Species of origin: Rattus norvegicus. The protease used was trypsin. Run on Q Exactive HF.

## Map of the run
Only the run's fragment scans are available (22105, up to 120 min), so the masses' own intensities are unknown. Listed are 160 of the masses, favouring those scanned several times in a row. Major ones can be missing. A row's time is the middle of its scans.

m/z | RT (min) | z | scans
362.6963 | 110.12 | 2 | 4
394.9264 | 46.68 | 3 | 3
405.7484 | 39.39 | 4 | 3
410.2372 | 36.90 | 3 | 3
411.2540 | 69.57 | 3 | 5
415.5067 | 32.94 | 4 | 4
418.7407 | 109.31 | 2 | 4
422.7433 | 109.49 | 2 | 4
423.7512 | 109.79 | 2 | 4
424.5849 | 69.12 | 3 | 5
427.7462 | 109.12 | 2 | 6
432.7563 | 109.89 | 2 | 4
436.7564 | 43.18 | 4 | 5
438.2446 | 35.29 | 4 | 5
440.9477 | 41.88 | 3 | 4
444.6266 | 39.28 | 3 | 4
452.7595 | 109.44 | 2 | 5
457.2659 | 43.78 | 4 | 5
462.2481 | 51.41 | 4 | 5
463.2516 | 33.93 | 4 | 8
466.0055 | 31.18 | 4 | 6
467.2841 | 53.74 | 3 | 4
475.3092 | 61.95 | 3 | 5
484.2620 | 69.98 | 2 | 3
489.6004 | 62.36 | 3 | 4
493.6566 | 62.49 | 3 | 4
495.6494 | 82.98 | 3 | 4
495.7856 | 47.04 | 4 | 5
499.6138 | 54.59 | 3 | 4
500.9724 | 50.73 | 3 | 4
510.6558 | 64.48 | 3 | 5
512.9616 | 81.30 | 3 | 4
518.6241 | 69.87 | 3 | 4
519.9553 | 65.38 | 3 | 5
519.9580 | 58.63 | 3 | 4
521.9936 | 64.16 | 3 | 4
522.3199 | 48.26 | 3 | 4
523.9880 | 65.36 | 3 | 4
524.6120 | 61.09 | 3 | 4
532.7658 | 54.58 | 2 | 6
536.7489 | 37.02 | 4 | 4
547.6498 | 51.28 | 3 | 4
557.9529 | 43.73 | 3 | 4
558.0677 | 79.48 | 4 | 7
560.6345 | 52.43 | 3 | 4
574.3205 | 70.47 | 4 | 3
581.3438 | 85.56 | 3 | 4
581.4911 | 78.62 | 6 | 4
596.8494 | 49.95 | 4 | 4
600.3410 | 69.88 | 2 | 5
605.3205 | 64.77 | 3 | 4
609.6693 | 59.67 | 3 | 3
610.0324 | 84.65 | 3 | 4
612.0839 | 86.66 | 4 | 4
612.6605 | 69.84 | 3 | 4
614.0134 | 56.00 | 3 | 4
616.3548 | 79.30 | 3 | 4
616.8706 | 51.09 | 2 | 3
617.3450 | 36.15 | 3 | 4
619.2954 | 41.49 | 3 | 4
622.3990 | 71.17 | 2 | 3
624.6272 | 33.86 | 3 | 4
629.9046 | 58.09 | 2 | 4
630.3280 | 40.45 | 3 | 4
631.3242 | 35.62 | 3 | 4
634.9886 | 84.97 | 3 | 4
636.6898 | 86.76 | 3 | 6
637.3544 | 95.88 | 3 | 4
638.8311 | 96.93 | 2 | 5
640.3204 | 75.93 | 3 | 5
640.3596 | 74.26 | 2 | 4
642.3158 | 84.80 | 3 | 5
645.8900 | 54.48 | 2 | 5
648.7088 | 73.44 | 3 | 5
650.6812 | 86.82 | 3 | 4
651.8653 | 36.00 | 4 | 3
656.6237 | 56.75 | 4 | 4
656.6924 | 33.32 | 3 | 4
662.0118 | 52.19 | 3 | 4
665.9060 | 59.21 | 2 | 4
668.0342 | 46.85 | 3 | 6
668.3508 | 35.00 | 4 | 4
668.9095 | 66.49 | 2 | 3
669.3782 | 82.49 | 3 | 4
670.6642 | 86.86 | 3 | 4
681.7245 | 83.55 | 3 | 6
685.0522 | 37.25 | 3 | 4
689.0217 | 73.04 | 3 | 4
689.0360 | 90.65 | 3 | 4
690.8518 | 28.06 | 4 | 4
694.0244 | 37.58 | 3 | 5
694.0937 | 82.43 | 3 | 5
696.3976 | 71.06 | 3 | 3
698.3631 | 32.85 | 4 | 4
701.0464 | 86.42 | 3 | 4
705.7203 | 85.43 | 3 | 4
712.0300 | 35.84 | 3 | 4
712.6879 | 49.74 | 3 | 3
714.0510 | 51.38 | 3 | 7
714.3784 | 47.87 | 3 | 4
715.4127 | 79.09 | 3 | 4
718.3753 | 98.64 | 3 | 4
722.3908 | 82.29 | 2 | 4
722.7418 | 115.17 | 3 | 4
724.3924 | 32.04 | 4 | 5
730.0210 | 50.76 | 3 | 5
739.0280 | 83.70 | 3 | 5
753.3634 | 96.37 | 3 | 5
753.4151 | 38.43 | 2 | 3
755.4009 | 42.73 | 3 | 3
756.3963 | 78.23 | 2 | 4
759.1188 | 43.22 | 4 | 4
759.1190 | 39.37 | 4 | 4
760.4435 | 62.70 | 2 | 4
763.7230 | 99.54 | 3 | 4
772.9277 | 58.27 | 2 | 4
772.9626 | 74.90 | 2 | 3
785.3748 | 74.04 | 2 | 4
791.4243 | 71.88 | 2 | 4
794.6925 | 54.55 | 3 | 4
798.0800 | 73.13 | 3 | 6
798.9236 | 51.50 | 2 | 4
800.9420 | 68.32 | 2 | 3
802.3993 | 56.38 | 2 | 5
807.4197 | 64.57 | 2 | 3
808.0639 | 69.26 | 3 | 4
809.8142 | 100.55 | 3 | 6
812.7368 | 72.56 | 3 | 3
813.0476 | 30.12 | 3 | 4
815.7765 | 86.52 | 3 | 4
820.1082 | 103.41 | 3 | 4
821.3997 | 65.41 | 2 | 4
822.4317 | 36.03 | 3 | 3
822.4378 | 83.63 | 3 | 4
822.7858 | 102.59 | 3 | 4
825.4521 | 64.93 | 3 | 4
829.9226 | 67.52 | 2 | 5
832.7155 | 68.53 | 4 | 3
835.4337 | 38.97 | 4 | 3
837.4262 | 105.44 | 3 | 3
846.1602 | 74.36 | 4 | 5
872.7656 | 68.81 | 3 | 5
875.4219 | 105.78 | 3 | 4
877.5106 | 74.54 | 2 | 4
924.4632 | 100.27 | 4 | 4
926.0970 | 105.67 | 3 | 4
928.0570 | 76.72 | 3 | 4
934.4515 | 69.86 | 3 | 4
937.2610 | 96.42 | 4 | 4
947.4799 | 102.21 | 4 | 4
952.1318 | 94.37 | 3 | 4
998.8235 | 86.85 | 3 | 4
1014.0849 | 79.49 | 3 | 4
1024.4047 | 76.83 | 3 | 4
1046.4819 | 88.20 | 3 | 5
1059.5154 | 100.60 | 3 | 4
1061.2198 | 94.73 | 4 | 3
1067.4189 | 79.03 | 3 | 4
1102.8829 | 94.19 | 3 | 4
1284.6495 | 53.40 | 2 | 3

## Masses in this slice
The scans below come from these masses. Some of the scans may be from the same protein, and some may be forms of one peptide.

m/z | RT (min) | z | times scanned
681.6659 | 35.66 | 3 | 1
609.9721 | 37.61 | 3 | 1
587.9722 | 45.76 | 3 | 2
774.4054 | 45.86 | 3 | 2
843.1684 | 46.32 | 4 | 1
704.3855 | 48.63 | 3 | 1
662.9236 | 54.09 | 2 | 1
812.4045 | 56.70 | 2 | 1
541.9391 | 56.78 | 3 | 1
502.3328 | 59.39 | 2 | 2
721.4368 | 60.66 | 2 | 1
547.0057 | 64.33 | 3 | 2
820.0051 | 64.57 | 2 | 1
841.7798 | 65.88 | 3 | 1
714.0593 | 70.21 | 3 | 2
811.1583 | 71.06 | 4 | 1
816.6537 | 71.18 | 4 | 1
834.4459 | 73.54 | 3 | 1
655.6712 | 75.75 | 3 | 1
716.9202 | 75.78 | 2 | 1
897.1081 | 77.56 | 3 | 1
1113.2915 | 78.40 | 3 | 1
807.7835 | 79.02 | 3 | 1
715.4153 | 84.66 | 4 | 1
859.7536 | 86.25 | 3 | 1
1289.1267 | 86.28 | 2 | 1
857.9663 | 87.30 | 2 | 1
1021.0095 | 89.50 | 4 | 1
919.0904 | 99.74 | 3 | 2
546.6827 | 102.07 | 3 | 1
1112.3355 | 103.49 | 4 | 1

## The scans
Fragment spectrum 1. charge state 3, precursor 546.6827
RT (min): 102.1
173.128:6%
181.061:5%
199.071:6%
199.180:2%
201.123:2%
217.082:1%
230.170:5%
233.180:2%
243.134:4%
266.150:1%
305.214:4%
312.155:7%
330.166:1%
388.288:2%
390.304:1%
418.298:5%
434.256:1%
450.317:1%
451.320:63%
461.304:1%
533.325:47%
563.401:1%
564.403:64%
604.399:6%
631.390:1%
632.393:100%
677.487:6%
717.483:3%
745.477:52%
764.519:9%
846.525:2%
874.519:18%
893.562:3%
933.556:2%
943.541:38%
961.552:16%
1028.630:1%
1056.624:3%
Best candidate: (tmtpro)-LDVLESLLK(tmtpro)
Posterior probability: 0.99
Alternatives: none
Protein: Dystonin (Dst, A0A8I5ZQD4)
Explained peaks:
int(SL-CO)	173.128
int(ES-H2O)	199.071
int(SL)	201.123
int(ES)	217.082
int(LE)	243.134
cleaved tag	305.214
int(LES-H2O)	312.155
int(LES)	330.166
a1	390.304
b1	418.298
y1	451.320
b2	533.325
y2	564.403
a3	604.399
b3	632.393
y3	677.487
a4	717.483
b4	745.477
y4	764.519
a5	846.525
b5	874.519
y5	893.562
a6	933.556
b6-H2O	943.541
b6	961.552
b7-H2O	1056.624

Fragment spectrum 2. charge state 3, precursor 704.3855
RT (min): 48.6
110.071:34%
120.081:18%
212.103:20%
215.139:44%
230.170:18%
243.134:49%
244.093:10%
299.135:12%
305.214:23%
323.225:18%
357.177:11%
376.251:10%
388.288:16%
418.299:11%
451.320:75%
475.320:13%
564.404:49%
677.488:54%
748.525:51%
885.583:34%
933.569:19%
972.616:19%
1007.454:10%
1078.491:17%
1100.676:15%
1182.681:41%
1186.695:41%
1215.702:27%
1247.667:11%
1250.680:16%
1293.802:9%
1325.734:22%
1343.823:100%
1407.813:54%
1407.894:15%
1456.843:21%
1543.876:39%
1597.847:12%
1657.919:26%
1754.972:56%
Best candidate: IENPNSLQDQSHALLK(tmtpro)
Posterior probability: 0.99
Alternatives: none
Protein: Ankyrin 2 (Ank2, A0A0G2KAS9)
Explained peaks:
Imm-H	110.071
int(NP)	212.103
a2	215.139
b2	243.134
int(EN)	244.093
int(PNS)	299.135
cleaved tag	305.214
b3	357.177
y1	451.320
y2	564.404
y3	677.488
y4	748.525
y5	885.583
y6	972.616
y7	1100.676
y8	1215.702
y10	1456.843
y11	1543.876
y12	1657.919
y13	1754.972

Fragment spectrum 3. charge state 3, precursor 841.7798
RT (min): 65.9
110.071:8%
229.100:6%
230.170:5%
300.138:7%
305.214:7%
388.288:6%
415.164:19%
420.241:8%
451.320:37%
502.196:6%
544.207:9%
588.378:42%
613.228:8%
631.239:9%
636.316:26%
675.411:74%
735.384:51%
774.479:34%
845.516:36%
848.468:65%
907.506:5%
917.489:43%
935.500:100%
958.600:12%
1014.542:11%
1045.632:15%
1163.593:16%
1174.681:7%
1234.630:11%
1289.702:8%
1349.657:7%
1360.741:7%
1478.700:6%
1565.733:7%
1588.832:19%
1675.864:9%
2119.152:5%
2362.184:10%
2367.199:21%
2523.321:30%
Best candidate: (tmtpro)-DSEVLSPMADESLAVSHK(tmtpro)
Posterior probability: 0.99
Alternatives: none
Protein: Ankyrin 2 (Ank2, A0A0G2KAS9)
Explained peaks:
Imm-H	110.071
int(PM)	229.100
int(PMA)	300.138
cleaved tag	305.214
int(PMAD)	415.164
b1	420.241
y1	451.320
int(PMADE)	544.207
y2	588.378
int(PMADES)	631.239
b3	636.316
y3	675.411
b4	735.384
y4	774.479
y5	845.516
b5	848.468
a6	907.506
b6-H2O	917.489
b6	935.500
y6	958.600
b7-H2O	1014.542
y7	1045.632
b8	1163.593
y8	1174.681
b9	1234.630
y9	1289.702
b10	1349.657
y10	1360.741
b11	1478.700
b12	1565.733
y12	1588.832
y13	1675.864
precursor	2523.321

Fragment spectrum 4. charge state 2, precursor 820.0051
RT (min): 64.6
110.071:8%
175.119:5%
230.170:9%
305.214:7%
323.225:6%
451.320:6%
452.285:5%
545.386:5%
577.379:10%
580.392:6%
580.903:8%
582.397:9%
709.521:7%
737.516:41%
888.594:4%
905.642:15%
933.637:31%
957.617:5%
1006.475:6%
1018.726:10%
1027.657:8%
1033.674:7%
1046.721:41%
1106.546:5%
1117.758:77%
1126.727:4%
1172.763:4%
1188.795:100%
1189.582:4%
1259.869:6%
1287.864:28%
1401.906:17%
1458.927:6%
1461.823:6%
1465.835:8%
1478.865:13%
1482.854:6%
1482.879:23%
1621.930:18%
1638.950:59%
Best candidate: (tmtpro)-RLVVAESEK(tmtpro)
Posterior probability: 0.45
Alternatives: (tmtpro)-VGIVGNLSSGK(tmtpro), probability 0.15
Explained peaks (first sequence):
cleaved tag	305.214
y1	451.320

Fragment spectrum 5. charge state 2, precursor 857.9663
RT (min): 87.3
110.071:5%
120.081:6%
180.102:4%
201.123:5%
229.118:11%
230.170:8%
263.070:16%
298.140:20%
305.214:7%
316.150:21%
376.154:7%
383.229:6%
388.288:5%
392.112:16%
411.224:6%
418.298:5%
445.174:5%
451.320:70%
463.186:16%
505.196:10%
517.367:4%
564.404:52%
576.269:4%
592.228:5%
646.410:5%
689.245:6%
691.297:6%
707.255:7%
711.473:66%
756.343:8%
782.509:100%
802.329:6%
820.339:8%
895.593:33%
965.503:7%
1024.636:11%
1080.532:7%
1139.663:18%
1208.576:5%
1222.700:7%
Best candidate: no confident match

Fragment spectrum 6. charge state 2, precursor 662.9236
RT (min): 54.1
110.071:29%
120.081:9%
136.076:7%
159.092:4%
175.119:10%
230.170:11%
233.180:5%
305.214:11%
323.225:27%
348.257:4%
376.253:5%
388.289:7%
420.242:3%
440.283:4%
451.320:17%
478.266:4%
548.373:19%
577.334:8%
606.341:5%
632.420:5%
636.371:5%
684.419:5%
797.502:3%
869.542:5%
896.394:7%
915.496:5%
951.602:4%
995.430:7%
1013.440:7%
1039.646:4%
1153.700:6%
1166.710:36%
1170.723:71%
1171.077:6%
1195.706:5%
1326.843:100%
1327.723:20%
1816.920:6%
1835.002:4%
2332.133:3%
Best candidate: not identified

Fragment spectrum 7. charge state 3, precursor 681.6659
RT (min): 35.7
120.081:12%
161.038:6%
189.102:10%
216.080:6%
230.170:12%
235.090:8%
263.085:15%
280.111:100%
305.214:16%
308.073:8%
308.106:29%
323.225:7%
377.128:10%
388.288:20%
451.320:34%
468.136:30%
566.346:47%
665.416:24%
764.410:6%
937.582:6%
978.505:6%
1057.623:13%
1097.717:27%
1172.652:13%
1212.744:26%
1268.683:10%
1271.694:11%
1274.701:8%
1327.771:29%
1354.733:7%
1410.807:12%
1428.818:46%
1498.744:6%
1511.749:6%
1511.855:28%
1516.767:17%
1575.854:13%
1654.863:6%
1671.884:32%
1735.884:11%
Best candidate: C(cam)FC(cam)M(ox)TDDK(tmtpro)VDK(tmtpro)
Posterior probability: 0.99
Alternatives: none
Protein: Ankyrin 2 (Ank2, A0A0G2KAS9)
Explained peaks:
Imm-F	120.081
a2	280.111
cleaved tag	305.214
int(C(cam)M(ox))	308.073
b2	308.106
y1	451.320
b3	468.136
y2	566.346
y3	665.416
int(TDDK(tmtpro))	764.410
y4	1097.717
y5	1212.744
y6	1327.771
y7-H2O	1410.807
y7	1428.818
y8-CH4SO	1511.855
y8	1575.854
y9-CH4SO	1671.884
y9	1735.884

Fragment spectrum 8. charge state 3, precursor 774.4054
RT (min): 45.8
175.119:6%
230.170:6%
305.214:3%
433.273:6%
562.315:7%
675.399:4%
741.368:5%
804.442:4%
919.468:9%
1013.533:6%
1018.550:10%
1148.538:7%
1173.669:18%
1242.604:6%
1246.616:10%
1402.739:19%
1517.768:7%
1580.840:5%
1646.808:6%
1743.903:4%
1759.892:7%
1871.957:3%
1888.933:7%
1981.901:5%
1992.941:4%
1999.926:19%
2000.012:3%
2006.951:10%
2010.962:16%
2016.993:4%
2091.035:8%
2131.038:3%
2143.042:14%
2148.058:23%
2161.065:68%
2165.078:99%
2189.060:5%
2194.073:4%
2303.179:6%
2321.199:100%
Best candidate: (tmtpro)-QELEDNDK(tmtpro)YQQFR
Posterior probability: 0.99
Alternatives: none
Protein: Ankyrin 2 (Ank2, A0A0G2KAS9)
Explained peaks:
y1	175.119
cleaved tag	305.214
b1	433.273
b2	562.315
b3	675.399
y5	741.368
b4	804.442
b5	919.468
b7	1148.538
y6	1173.669
y8	1402.739
y9	1517.768
b8	1580.840
y10	1646.808
b9	1743.903
y11	1759.892
b10	1871.957
y12	1888.933
b11	2000.012
precursor	2321.199

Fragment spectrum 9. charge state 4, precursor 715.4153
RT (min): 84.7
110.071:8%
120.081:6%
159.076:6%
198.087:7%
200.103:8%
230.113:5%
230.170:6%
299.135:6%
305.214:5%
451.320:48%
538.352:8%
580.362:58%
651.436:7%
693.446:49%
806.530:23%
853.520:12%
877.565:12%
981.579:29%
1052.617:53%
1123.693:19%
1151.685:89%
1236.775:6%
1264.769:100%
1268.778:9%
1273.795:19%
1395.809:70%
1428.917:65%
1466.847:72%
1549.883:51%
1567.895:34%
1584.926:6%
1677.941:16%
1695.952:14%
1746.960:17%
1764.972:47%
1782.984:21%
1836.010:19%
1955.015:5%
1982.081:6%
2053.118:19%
Best candidate: (tmtpro)-IVAQHQAVIMATQSAQALLEK(tmtpro)
Posterior probability: 0.99
Alternatives: none
Protein: Dystonin (Dst, A0A8I5ZQD4)
Explained peaks:
Imm-H	110.071
int(SA)	159.076
int(AQ)	200.103
int(TQ)	230.113
cleaved tag	305.214
y1	451.320
y2	580.362
y3	693.446
y4	806.530
b5	853.520
y5	877.565
b6	981.579
b7	1052.617
a8	1123.693
b8	1151.685
a9	1236.775
b9	1264.769
b10	1395.809
b11	1466.847
b12-H2O	1549.883
b12	1567.895
b13-H2O	1677.941
b13	1695.952
b14-H2O	1764.972
b14	1782.984
b15-H2O	1836.010
b16	1982.081
b17	2053.118

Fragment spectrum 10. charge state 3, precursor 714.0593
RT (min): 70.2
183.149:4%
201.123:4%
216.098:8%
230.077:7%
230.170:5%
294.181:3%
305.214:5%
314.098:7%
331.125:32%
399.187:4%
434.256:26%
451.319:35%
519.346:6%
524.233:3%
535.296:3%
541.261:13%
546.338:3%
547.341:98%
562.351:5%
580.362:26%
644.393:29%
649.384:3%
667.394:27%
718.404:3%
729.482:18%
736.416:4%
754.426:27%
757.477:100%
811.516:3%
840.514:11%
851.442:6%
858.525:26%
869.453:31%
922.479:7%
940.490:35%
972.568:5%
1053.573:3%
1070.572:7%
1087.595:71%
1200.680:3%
Best candidate: (tmtpro)-ELPITNDIADSSEK(tmtpro)
Posterior probability: 0.99
Alternatives: none
Protein: Ankyrin 2 (Ank2, A0A0G2KAS9)
Explained peaks:
int(TN)	216.098
int(ND)	230.077
cleaved tag	305.214
int(TND)	331.125
b1	434.256
y1	451.319
a2	519.346
int(PITND)	541.261
b2	547.341
y2-H2O	562.351
y2	580.362
b3	644.393
y3-H2O	649.384
y3	667.394
a4	729.482
y4-H2O	736.416
y4	754.426
b4	757.477
b5-H2O	840.514
y5-H2O	851.442
b5	858.525
y5	869.453
y6-H2O	922.479
y6	940.490
b6	972.568
y7	1053.573
b7-NH3	1070.572
b7	1087.595
b8	1200.680

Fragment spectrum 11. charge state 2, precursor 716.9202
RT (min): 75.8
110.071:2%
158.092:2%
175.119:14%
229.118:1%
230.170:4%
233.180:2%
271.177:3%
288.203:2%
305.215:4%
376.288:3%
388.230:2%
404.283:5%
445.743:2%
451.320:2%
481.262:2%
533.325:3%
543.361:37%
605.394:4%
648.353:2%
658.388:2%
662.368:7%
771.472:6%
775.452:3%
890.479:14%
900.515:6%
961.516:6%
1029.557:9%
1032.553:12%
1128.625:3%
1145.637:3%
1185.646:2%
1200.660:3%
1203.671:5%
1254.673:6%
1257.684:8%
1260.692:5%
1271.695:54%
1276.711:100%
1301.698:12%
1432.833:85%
Best candidate: (tmtpro)-VEEIDAAILR
Posterior probability: 0.99
Alternatives: none
Protein: Dystonin (Dst, A0A8I5ZQD4)
Explained peaks:
y1-NH3	158.092
y1	175.119
y2-NH3	271.177
y2	288.203
cleaved tag	305.215
a1	376.288
b1	404.283
b2	533.325
y5	543.361
y6	658.388
b3	662.368
y7	771.472
b4	775.452
b5	890.479
y8	900.515
b6	961.516
y9	1029.557
b7	1032.553
b8	1145.637
precursor	1432.833

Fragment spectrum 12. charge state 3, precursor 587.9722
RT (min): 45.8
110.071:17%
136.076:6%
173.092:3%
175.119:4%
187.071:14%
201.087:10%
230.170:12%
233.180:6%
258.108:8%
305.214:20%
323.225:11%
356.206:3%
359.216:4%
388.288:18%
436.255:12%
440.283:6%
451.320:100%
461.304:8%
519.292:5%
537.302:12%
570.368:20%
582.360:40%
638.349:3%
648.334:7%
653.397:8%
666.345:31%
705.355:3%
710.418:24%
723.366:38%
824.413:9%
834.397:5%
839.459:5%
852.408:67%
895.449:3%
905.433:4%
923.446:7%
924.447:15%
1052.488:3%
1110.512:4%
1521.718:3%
Best candidate: (tmtpro)-MTEGEAEGAMK(tmtpro)
Posterior probability: 0.99
Alternatives: none
Protein: Optineurin (Optn, Q8R5M4)
Explained peaks:
int(EA-CO)	173.092
int(EG)	187.071
int(EA)	201.087
int(GEA)	258.108
cleaved tag	305.214
b1	436.255
y1	451.320
b2-H2O	519.292
b2	537.302
y2	582.360
a3	638.349
b3-H2O	648.334
y3	653.397
b3	666.345
b4-H2O	705.355
y4	710.418
b4	723.366
a5	824.413
b5-H2O	834.397
y5	839.459
b5	852.408
a6	895.449
b6-H2O	905.433
b6	923.446
b7	1052.488

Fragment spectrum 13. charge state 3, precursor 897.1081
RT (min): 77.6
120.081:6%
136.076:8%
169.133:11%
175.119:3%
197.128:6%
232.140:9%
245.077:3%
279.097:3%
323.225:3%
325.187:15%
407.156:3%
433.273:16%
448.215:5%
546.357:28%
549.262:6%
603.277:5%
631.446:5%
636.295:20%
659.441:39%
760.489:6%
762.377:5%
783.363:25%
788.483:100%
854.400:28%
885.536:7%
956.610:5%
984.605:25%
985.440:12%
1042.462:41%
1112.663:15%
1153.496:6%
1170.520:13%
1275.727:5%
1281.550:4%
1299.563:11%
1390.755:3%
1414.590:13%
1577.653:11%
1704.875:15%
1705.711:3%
Best candidate: (tmtpro)-QLIEPVQYDEQGMAFSTSEGR
Posterior probability: 0.99
Alternatives: none
Protein: Small ribosomal subunit protein uS9m (Mrps9, A6INQ7)
Explained peaks:
Imm-F	120.081
Imm-Y	136.076
int(PV-CO)	169.133
y1	175.119
int(PV)	197.128
y2	232.140
int(DE)	245.077
int(YD)	279.097
int(PVQ)	325.187
int(QYD)	407.156
b1	433.273
y4	448.215
b2	546.357
y5	549.262
int(PVQYD)	603.277
a3	631.446
y6	636.295
b3	659.441
a4	760.489
y7	783.363
b4	788.483
y8	854.400
b5	885.536
a6	956.610
b6	984.605
y9	985.440
y10	1042.462
b7	1112.663
y11-NH3	1153.496
y11	1170.520
b8	1275.727
y12-H2O	1281.550
y12	1299.563
b9	1390.755
y13	1414.590
y14	1577.653
b12	1704.875
y15	1705.711

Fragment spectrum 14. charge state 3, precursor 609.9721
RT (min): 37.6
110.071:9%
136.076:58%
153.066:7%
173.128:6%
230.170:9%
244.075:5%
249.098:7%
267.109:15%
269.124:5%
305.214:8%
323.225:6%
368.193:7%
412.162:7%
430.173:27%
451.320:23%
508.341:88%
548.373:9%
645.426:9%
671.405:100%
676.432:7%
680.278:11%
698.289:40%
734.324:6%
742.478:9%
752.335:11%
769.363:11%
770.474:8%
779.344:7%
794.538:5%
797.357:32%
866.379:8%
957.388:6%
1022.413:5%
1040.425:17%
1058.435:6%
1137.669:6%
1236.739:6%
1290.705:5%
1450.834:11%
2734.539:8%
Best candidate: EHYPNGVC(cam)TVYGK(tmtpro)
Posterior probability: 0.99
Alternatives: none
Protein: F-actin-capping protein subunit alpha-2 (Capza2, Q3T1K5)
Explained peaks:
Imm-H	110.071
Imm-Y	136.076
b2-H2O	249.098
b2	267.109
int(PNG)	269.124
cleaved tag	305.214
int(PNGV)	368.193
b3-H2O	412.162
b3	430.173
y1	451.320
y2	508.341
y3	671.405
b6-H2O	680.278
b6	698.289
a7	769.363
y4	770.474
b7-H2O	779.344
b7	797.357
b8	957.388
b9-H2O	1040.425
b9	1058.435

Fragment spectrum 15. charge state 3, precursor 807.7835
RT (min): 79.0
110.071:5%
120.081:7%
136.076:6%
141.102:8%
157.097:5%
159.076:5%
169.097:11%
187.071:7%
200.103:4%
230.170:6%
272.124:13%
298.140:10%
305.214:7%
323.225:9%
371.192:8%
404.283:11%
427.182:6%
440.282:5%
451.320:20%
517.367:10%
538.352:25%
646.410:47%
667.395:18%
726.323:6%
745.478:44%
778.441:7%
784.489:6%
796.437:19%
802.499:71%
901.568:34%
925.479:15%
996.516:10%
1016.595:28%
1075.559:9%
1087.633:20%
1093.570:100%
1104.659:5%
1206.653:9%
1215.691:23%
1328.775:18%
Best candidate: (tmtpro)-VLEVGVDAQLPAEEESK(tmtpro)
Posterior probability: 0.99
Alternatives: none
Protein: RCG50516, isoform CRA_c (rCG_50516, A6KCK5)
Explained peaks:
int(PA-CO)	141.102
int(VG)	157.097
int(DA-CO)	159.076
int(PA)	169.097
int(DA)	187.071
int(AQ)	200.103
int(GVD)	272.124
int(PAE)	298.140
cleaved tag	305.214
int(VGVD)	371.192
b1	404.283
int(PAEE)	427.182
y1	451.320
b2	517.367
y2	538.352
b3	646.410
y3	667.395
b4	745.478
b5-H2O	784.489
y4	796.437
b5	802.499
b6	901.568
y5	925.479
y6	996.516
b7	1016.595
y7-H2O	1075.559
b8	1087.633
y7	1093.570
y8	1206.653
b9	1215.691
b10	1328.775

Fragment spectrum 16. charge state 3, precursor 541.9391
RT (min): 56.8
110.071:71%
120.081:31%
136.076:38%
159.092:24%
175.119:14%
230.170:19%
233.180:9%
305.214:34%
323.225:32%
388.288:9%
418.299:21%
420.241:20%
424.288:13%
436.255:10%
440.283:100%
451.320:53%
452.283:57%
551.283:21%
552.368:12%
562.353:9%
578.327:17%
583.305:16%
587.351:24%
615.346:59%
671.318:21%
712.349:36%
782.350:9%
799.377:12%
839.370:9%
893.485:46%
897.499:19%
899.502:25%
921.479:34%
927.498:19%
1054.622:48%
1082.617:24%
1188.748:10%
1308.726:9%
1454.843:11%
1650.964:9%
Best candidate: (tmtpro)-DYELQTMTYR
Posterior probability: 0.99
Alternatives: none
Protein: Dystonin (Dst, A0A8I5ZQD4)
Explained peaks:
Imm-Y	136.076
y1	175.119
cleaved tag	305.214
b1	420.241
b2	583.305
y5	671.318
b3	712.349
y6-NH3	782.350
y6	799.377

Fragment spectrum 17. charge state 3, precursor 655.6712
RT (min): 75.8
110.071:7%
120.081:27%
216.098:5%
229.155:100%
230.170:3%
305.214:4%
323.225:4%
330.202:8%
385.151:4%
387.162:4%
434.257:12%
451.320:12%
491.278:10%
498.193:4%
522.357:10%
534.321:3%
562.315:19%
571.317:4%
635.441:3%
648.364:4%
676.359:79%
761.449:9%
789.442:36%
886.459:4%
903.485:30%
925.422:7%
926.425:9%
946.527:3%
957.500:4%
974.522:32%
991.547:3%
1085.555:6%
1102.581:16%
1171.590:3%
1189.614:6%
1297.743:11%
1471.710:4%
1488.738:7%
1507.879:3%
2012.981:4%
Best candidate: (tmtpro)-EGANINAQSQNGFTPL
Posterior probability: 0.99
Alternatives: none
Protein: Ankyrin 2 (Ank2, A0A0G2KAS9)
Explained peaks:
Imm-F	120.081
int(QS)	216.098
y2	229.155
cleaved tag	305.214
y3	330.202
int(SQNG)	387.162
b1	434.257
b2	491.278
a3	534.321
b3	562.315
a4	648.364
b4	676.359
a5	761.449
b5	789.442
b6-NH3	886.459
b6	903.485
a7	946.527
b7-NH3	957.500
b7	974.522
b8-NH3	1085.555
b8	1102.581
b9	1189.614
b12-NH3	1471.710
b12	1488.738

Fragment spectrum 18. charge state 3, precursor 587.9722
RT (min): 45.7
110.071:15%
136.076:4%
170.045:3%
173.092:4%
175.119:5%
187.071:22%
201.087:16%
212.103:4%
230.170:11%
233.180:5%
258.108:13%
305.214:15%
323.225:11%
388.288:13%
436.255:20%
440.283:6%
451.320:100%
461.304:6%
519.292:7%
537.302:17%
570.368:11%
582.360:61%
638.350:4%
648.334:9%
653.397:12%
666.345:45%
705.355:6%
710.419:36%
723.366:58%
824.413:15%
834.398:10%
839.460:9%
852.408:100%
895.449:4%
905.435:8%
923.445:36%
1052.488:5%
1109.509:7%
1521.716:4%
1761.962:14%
The same precursor as scan 12 and at about the same time. Recurring here: scan 12's b5, b6, b7, y1, y2, y3, y4 and y5.
Best candidate: (tmtpro)-MTEGEAEGAMK(tmtpro)
Posterior probability: 0.99
Alternatives: none
Protein: Optineurin (Optn, Q8R5M4)
Explained peaks:
int(EA-CO)	173.092
int(EG)	187.071
int(EA)	201.087
int(GEA)	258.108
cleaved tag	305.214
b1	436.255
y1	451.320
b2-H2O	519.292
b2	537.302
y2	582.360
a3	638.350
b3-H2O	648.334
y3	653.397
b3	666.345
b4-H2O	705.355
y4	710.419
b4	723.366
a5	824.413
b5-H2O	834.398
y5	839.460
b5	852.408
a6	895.449
b6-H2O	905.435
b6	923.445
b7	1052.488
b8	1109.509

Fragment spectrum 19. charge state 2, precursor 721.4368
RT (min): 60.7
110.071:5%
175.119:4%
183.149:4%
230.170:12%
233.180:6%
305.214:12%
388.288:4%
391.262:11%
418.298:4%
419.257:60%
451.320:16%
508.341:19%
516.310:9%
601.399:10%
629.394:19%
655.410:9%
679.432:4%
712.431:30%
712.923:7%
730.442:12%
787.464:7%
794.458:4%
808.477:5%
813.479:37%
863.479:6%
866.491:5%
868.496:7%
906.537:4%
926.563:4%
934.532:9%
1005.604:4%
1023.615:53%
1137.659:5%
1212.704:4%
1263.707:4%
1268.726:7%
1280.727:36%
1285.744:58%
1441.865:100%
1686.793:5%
Best candidate: (tmtpro)-NPITGFGK(tmtpro)
Posterior probability: 0.99
Alternatives: none
Protein: Four and a half LIM domains protein 1 (Fhl1, Q9WUH4)
Explained peaks:
cleaved tag	305.214
a1	391.262
b1	419.257
y1	451.320
y2	508.341
b2	516.310
a3	601.399
b3	629.394
y3	655.410
y4	712.431
precursor-NH3++	712.923
b4	730.442
b5	787.464
y5	813.479
a6	906.537
y6	926.563
b6	934.532
y7-H2O	1005.604
y7	1023.615
precursor	1441.865

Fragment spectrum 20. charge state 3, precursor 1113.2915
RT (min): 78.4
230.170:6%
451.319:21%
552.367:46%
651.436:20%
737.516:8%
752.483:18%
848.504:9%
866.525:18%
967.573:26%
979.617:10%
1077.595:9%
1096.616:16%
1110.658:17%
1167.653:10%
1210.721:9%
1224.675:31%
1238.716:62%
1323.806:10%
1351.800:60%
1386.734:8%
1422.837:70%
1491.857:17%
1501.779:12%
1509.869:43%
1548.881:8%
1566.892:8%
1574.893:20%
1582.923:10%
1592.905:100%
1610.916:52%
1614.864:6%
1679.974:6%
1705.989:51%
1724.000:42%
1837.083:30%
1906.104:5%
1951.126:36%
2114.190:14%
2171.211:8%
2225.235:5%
Best candidate: (tmtpro)-K(tmtpro)NQMQIASTLLNYGAETNTVTK(tmtpro)
Posterior probability: 0.99
Alternatives: none
Protein: Ankyrin 2 (Ank2, A0A0G2KAS9)
Explained peaks:
y1	451.319
y2	552.367
y3	651.436
b1	737.516
y4	752.483
y5	866.525
y6	967.573
b3	979.617
b14-NH3++	1077.595
y7	1096.616
b4	1110.658
y8	1167.653
a5	1210.721
y9	1224.675
b5	1238.716
a6	1323.806
b6	1351.800
b7	1422.837
b8-H2O	1491.857
y11	1501.779
b8	1509.869
a9	1582.923
b9-H2O	1592.905
b9	1610.916
y12	1614.864
b10-H2O	1705.989
b10	1724.000
b11	1837.083
b12	1951.126
b13	2114.190
b14	2171.211
b15-NH3	2225.235

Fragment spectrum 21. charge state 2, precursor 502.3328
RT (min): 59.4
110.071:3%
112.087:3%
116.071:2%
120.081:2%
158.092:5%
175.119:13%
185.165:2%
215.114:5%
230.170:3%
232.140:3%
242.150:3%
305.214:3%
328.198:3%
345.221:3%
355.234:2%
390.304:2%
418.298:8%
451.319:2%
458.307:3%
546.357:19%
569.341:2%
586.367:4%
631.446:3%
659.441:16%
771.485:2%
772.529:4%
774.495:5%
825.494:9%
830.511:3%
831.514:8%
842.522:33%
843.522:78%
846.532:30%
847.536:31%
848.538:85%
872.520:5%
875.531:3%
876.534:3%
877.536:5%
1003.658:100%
Best candidate: (tmtpro)-LAGLLGR
Posterior probability: 0.50
Alternatives: (tmtpro)-LAGLIGR, probability 0.50
Protein: RCG21227, isoform CRA_a (Fbrsl1, A6J2A4)
Explained peaks (first sequence):
Imm-R-NH3	112.087
y1-NH3	158.092
y1	175.119
y2-NH3	215.114
y2	232.140
cleaved tag	305.214
y3-NH3	328.198
y3	345.221
a1	390.304
b1	418.298
y4	458.307
b3	546.357
y6-NH3	569.341
y6	586.367
a4	631.446
b4	659.441
b5	772.529
precursor	1003.658

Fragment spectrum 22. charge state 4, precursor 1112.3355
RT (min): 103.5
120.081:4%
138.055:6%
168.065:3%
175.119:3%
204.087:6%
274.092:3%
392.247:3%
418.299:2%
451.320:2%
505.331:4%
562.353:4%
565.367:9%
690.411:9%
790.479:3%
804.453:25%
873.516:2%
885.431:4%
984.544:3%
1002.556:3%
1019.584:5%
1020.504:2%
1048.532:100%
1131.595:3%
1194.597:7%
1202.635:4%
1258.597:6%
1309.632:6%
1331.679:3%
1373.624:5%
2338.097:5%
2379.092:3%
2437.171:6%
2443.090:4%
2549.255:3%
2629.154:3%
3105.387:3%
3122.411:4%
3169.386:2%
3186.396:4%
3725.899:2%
Best candidate: (tmtpro)-LFPQTQIQTVPNAGHWVHSDK(tmtpro)PQDFMDAVISFLA
Posterior probability: 0.60
Alternatives: none
Protein: sn-1-specific diacylglycerol lipase ABHD11 (Abhd11, A0A8I6AS56), if the peptide is right
Explained peaks:
Imm-F	120.081
b1	418.299
b2	565.367
b4	790.479
b5-H2O	873.516
b6-NH3	1002.556
b6	1019.584

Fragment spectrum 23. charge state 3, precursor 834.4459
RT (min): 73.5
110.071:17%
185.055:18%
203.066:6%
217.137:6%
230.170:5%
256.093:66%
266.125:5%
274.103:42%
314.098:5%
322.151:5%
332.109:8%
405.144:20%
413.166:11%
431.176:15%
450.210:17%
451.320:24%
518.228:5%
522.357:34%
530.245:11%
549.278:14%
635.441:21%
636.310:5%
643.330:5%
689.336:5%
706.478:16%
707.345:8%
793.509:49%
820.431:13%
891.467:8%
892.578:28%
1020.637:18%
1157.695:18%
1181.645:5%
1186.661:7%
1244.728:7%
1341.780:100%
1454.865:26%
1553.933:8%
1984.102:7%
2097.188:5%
Best candidate: DSAMIDDTVVIPSHQVSALAK(tmtpro)
Posterior probability: 0.99
Alternatives: none
Protein: Ankyrin 2 (Ank2, A0A0G2KAS9)
Explained peaks:
Imm-H	110.071
b2-H2O	185.055
b2	203.066
b3-H2O	256.093
int(HQ)	266.125
b3	274.103
int(DDT-H2O)	314.098
int(PSH)	322.151
int(DDT)	332.109
b4	405.144
int(DDTV)	431.176
int(PSHQ)	450.210
y1	451.320
b5	518.228
y2	522.357
int(PSHQV)	549.278
y3	635.441
int(PSHQVS)	636.310
y4	706.478
y5	793.509
y6	892.578
y7	1020.637
y8	1157.695
y9	1244.728
y10	1341.780
y11	1454.865
y12	1553.933
y16	1984.102
y17	2097.188

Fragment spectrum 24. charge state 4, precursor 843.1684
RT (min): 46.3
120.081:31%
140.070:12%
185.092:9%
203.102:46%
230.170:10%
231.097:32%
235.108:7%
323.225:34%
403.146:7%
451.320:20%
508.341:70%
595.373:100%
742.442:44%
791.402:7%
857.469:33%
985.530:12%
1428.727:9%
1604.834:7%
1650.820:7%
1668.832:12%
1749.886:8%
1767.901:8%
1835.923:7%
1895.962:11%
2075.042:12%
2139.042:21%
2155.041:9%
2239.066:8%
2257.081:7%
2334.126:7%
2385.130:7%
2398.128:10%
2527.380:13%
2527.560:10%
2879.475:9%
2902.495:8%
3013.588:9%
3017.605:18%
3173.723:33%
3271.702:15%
Best candidate: (tmtpro)-TEGDSPAAALSPQM(ox)HQESVQQDFSGK(tmtpro)
Posterior probability: 0.90
Alternatives: none
Protein: Ankyrin 2 (Ank2, A0A0G2KAS9)
Explained peaks:
Imm-F	120.081
int(SP)	185.092
int(FS)	235.108
y1	451.320
y2	508.341
y3	595.373
y4	742.442
y5	857.469
y6	985.530
y10	1428.727
b19-H2O	2239.066
b19	2257.081
b20	2385.130

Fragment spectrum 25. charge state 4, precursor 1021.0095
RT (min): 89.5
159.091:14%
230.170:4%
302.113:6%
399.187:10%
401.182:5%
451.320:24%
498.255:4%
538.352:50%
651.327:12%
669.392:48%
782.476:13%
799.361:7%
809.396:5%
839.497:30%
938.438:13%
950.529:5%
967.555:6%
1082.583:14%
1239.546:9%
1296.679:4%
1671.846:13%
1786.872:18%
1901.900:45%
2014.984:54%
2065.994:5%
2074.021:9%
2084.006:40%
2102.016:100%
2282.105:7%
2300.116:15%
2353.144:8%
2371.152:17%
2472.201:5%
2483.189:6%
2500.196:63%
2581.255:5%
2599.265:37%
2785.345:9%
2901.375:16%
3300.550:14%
Best candidate: (tmtpro)-SSGDGTEWDK(tmtpro)DDLSPTAEVWDVDQGLMSK(tmtpro)
Posterior probability: 0.99
Alternatives: none
Protein: Striatin-3 (Strn3, P58405)
Explained peaks:
Imm-W	159.091
int(WD)	302.113
int(PTAE)	399.187
int(VWD)	401.182
y1	451.320
int(PTAEV)	498.255
y2	538.352
b4	651.327
y3	669.392
y4	782.476
b6	809.396
y5	839.497
b7	938.438
y6-NH3	950.529
y6	967.555
y7	1082.583
b9	1239.546
y9	1296.679
b10	1671.846
b11	1786.872
b12	1901.900
b13	2014.984
a14	2074.021
b14-H2O	2084.006
b14	2102.016
b16-H2O	2282.105
b16	2300.116
b17-H2O	2353.144
b17	2371.152
a18	2472.201
b18-NH3	2483.189
b18	2500.196
b19-H2O	2581.255
b19	2599.265
b20	2785.345

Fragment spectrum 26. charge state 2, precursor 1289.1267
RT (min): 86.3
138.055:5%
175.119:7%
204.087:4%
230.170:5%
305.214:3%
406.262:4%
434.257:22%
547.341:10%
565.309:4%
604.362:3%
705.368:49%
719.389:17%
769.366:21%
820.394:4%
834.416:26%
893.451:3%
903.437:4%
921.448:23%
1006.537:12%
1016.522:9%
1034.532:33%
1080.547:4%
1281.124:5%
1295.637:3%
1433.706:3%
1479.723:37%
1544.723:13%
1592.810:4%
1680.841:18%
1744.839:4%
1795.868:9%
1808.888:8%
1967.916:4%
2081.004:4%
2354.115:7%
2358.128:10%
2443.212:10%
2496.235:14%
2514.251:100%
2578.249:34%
Best candidate: (tmtpro)-ELGDDSLPSSQFLDGM(ox)NYLR
Posterior probability: 0.99
Alternatives: none
Protein: Ankyrin 2 (Ank2, A0A0G2KAS9)
Explained peaks:
y1	175.119
cleaved tag	305.214
a1	406.262
b1	434.257
b2	547.341
y4	565.309
b3	604.362
y6-CH4SO	705.368
b4	719.389
y6	769.366
y14-NH3++	820.394
b5	834.416
a6	893.451
b6-H2O	903.437
b6	921.448
a7	1006.537
b7-H2O	1016.522
b7	1034.532
y9-CH4SO	1080.547
y11-CH4SO	1295.637
b11	1433.706
y13-CH4SO	1479.723
y14-CH4SO	1592.810
b14	1808.888

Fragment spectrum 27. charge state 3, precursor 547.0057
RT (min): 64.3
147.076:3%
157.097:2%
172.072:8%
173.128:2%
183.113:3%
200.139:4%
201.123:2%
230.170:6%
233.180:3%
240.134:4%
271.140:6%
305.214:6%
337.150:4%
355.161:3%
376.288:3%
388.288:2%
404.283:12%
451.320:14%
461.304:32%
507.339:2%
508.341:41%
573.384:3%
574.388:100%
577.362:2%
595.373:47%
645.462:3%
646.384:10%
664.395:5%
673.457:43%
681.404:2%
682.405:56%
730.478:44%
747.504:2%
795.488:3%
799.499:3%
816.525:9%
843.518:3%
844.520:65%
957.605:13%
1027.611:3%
Best candidate: (tmtpro)-VGIVGNLSSGK(tmtpro)
Posterior probability: 0.99
Alternatives: none
Protein: Arf-GAP with GTPase, ANK repeat and PH domain-containing protein 3 (Agap3, A0A0G2K2D4)
Explained peaks:
int(VG)	157.097
int(GN)	172.072
int(LS-CO)	173.128
int(LS-H2O)	183.113
int(LS)	201.123
int(VGN)	271.140
cleaved tag	305.214
a1	376.288
b1	404.283
y1	451.320
b2	461.304
y2	508.341
b3	574.388
y3-H2O	577.362
y3	595.373
a4	645.462
y4-H2O	664.395
b4	673.457
y4	682.405
b5	730.478
y5	795.488
a6	816.525
b6	844.520
b7	957.605
b8-NH3	1027.611

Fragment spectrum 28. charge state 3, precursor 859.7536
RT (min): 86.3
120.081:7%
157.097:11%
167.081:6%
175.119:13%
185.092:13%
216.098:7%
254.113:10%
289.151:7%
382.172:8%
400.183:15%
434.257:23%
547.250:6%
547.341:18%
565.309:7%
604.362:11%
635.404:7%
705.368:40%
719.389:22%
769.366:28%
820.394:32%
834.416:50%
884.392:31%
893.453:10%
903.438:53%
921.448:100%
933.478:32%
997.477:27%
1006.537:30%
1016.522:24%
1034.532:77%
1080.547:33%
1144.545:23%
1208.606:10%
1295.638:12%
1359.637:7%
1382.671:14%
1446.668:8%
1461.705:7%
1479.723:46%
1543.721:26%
Same neutral mass as scan 26, at another charge and at about the same time. Shared peaks include that scan's b3, b4, b5, b6, b7, y1, y4 and y6.
Best candidate: (tmtpro)-ELGDDSLPSSQFLDGM(ox)NYLR
Posterior probability: 0.99
Alternatives: none
Protein: Ankyrin 2 (Ank2, A0A0G2KAS9)
Explained peaks:
Imm-F	120.081
int(PS-CO)	157.097
int(PS-H2O)	167.081
y1	175.119
int(PS)	185.092
int(SQ)	216.098
int(PSSQ)	400.183
b1	434.257
int(PSSQF)	547.250
b2	547.341
y4	565.309
b3	604.362
y6-CH4SO	705.368
b4	719.389
y6	769.366
y14-NH3++	820.394
b5	834.416
y7	884.392
a6	893.453
b6-H2O	903.438
b6	921.448
y8-CH4SO	933.478
y8	997.477
a7	1006.537
b7-H2O	1016.522
b7	1034.532
y9-CH4SO	1080.547
y9	1144.545
y10-CH4SO	1208.606
y11-CH4SO	1295.638
y11	1359.637
y12-CH4SO	1382.671
y12	1446.668
y13-CH4SO	1479.723
y13	1543.721

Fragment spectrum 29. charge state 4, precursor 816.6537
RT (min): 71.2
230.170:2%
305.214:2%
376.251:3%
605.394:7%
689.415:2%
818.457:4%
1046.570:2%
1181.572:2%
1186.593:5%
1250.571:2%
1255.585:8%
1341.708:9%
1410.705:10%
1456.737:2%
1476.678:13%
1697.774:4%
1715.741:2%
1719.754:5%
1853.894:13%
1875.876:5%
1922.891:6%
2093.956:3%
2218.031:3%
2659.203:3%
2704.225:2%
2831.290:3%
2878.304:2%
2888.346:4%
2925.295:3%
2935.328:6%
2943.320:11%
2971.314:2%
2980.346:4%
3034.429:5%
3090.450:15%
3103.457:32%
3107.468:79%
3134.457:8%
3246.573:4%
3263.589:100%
Best candidate: (tmtpro)-ALAEEVEVQDGPNEDGNMFMRPGK(tmtpro) with a sodium ion in place of a proton (+21.982 Da); the site is not settled
Posterior probability: 0.40
Alternatives: none
Protein: Cytochrome c-1 (Cyc1, D3ZFQ8), if the peptide is right
Explained peaks:
cleaved tag	305.214
b1	376.251
y3	605.394
b4	689.415
b5	818.457
b7	1046.570
y9	1341.708
b10	1410.705
y10	1456.737
y14	1853.894
b15	1922.891
b17	2093.956
y17	2218.031
b21	2659.203
y21	2704.225
y23	2888.346
precursor	3263.589

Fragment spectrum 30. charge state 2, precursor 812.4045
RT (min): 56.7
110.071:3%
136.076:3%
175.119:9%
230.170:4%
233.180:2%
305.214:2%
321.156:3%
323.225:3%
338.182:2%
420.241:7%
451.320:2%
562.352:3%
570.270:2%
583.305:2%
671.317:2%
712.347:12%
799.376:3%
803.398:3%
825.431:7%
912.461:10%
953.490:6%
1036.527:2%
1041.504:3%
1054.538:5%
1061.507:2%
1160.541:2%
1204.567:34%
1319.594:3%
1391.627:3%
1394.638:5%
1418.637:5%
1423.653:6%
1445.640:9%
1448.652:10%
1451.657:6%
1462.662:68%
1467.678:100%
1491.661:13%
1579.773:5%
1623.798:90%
Same neutral mass as scan 16, in a different charge state and at about the same time. The peaks in common include that scan's b1, b2, b3, y1, y5 and y6.
Best candidate: (tmtpro)-DYELQTMTYR
Posterior probability: 0.99
Alternatives: none
Protein: Dystonin (Dst, A0A8I5ZQD4)
Explained peaks:
Imm-Y	136.076
y1	175.119
cleaved tag	305.214
y2-NH3	321.156
y2	338.182
b1	420.241
y4	570.270
b2	583.305
y5	671.317
b3	712.347
y6	799.376
precursor-H2O++	803.398
b4	825.431
y7	912.461
b5	953.490
b6-H2O	1036.527
y8	1041.504
b6	1054.538
y9	1204.567
precursor	1623.798

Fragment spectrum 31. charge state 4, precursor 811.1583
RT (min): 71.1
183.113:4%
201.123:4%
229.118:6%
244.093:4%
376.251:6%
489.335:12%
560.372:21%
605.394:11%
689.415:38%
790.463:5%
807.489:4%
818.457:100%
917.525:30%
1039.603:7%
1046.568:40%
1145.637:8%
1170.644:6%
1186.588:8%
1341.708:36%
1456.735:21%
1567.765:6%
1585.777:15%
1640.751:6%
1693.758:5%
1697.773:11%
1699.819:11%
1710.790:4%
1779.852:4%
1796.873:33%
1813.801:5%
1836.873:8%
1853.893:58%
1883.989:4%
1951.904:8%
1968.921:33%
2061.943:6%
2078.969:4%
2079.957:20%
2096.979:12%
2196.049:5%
Best candidate: (tmtpro)-ALAEEVEVQDGPNEDGNMFMRPGK(tmtpro)
Posterior probability: 0.99
Alternatives: none
Protein: Cytochrome c-1 (Cyc1, D3ZFQ8)
Explained peaks:
int(EV-CO)	201.123
int(EV)	229.118
int(QD)	244.093
b1	376.251
b2	489.335
b3	560.372
y3	605.394
b4	689.415
a5	790.463
b5	818.457
b6	917.525
y6	1039.603
b7	1046.568
b8	1145.637
y7	1170.644
y9	1341.708
y10	1456.735
y11-H2O	1567.765
y11	1585.777
y12	1699.819
y13-NH3	1779.852
y13	1796.873
y14-NH3	1836.873
y14	1853.893
y15-NH3	1951.904
y15	1968.921
y16-H2O	2078.969
y16-NH3	2079.957
y16	2096.979
y17	2196.049

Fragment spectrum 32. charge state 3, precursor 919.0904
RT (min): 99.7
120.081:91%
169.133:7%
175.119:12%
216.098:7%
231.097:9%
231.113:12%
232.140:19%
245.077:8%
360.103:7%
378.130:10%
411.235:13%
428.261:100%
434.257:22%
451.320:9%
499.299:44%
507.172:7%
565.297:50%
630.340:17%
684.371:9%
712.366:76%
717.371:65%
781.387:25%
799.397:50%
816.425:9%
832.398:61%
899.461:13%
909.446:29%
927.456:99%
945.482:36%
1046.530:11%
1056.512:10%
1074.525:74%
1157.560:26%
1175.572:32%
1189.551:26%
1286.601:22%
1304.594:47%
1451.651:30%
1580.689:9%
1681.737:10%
Best candidate: (tmtpro)-EMFSQFTEFDDELDSMAPVGR
Posterior probability: 0.99
Alternatives: none
Protein: Dystonin (Dst, A0A8I5ZQD4)
Explained peaks:
Imm-F	120.081
y1	175.119
int(SQ)	216.098
int(TE)	231.097
y2	232.140
int(DE)	245.077
int(DDE)	360.103
int(FDD)	378.130
y4-NH3	411.235
y4	428.261
b1	434.257
y5	499.299
int(EFDD)	507.172
b2	565.297
y6	630.340
a3	684.371
b3	712.366
y7	717.371
b4-H2O	781.387
b4	799.397
y8	832.398
a5	899.461
b5-H2O	909.446
b5	927.456
y9	945.482
a6	1046.530
b6-H2O	1056.512
b6	1074.525
b7-H2O	1157.560
b7	1175.572
y11	1189.551
b8-H2O	1286.601
y13	1451.651
y14	1580.689
b11	1681.737

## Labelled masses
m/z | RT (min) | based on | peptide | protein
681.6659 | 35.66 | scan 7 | C(cam)FC(cam)M(ox)TDDK(tmtpro)VDK(tmtpro) | Ank2
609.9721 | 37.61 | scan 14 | EHYPNGVC(cam)TVYGK(tmtpro) | Capza2
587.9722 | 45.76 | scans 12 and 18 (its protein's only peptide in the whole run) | (tmtpro)-MTEGEAEGAMK(tmtpro) | Optn (rests on one peptide)
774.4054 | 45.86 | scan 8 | (tmtpro)-QELEDNDK(tmtpro)YQQFR | Ank2
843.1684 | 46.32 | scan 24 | (tmtpro)-TEGDSPAAALSPQM(ox)HQESVQQDFSGK(tmtpro) | Ank2
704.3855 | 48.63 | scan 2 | IENPNSLQDQSHALLK(tmtpro) | Ank2
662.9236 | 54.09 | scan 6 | unknown | -
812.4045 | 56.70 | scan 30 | (tmtpro)-DYELQTMTYR | Dst
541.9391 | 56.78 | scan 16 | (tmtpro)-DYELQTMTYR | Dst
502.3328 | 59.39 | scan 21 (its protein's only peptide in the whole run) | (tmtpro)-LAGLLGR (I or L uncertain) | Fbrsl1 (rests on one peptide)
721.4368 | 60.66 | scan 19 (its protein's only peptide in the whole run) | (tmtpro)-NPITGFGK(tmtpro) | Fhl1 (rests on one peptide)
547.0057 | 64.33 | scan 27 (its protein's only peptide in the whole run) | (tmtpro)-VGIVGNLSSGK(tmtpro) | Agap3 (rests on one peptide)
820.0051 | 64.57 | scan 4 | (tmtpro)-RLVVAESEK(tmtpro) (only a guess) | -
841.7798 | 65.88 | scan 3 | (tmtpro)-DSEVLSPMADESLAVSHK(tmtpro) | Ank2
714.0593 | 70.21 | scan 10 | (tmtpro)-ELPITNDIADSSEK(tmtpro) | Ank2
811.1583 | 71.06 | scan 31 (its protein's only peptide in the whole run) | (tmtpro)-ALAEEVEVQDGPNEDGNMFMRPGK(tmtpro) | Cyc1 (rests on one peptide)
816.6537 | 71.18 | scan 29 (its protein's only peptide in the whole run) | (tmtpro)-ALAEEVEVQDGPNEDGNMFMRPGK(tmtpro) plus a sodium ion in place of a proton (+21.982 Da), site not determined (only a guess) | Cyc1, if the peptide is right (rests on one peptide)
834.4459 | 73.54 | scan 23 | DSAMIDDTVVIPSHQVSALAK(tmtpro) | Ank2
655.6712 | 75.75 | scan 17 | (tmtpro)-EGANINAQSQNGFTPL | Ank2
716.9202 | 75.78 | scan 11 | (tmtpro)-VEEIDAAILR | Dst
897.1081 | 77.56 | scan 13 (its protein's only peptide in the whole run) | (tmtpro)-QLIEPVQYDEQGMAFSTSEGR | Mrps9 (rests on one peptide)
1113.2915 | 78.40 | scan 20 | (tmtpro)-K(tmtpro)NQMQIASTLLNYGAETNTVTK(tmtpro) | Ank2
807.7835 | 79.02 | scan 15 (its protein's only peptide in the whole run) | (tmtpro)-VLEVGVDAQLPAEEESK(tmtpro) | RCG50516, isoform CRA_c (A6KCK5) (rests on one peptide)
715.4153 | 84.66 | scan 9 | (tmtpro)-IVAQHQAVIMATQSAQALLEK(tmtpro) | Dst
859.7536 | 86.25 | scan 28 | (tmtpro)-ELGDDSLPSSQFLDGM(ox)NYLR | Ank2
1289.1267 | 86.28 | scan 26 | (tmtpro)-ELGDDSLPSSQFLDGM(ox)NYLR | Ank2
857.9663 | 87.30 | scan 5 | unknown | -
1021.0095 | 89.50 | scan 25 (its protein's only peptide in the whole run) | (tmtpro)-SSGDGTEWDK(tmtpro)DDLSPTAEVWDVDQGLMSK(tmtpro) | Strn3 (rests on one peptide)
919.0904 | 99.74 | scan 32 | (tmtpro)-EMFSQFTEFDDELDSMAPVGR | Dst
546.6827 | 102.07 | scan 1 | (tmtpro)-LDVLESLLK(tmtpro) | Dst
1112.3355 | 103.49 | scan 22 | (tmtpro)-LFPQTQIQTVPNAGHWVHSDK(tmtpro)PQDFMDAVISFLA (uncertain) | Abhd11, if the peptide is right

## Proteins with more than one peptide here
- Scans 1, 9, 11, 16, 30 and 32: 5 peptides of Dystonin (Dst, A0A8I5ZQD4). These scans cover residues 1541-1550, 3948-3968, 4972-4980, 5275-5295 and 5913-5922 of its 7701 residues.
- Scans 2, 3, 7, 8, 10, 17, 20, 23, 24, 26 and 28: 10 peptides of Ankyrin 2 (Ank2, A0A0G2KAS9). These scans cover residues 134-149, 654-675, 884-903, 933-953, 1361-1371, 2159-2171, 2295-2308, 2429-2446, 3610-3625 and 3736-3761 of its 4013 residues.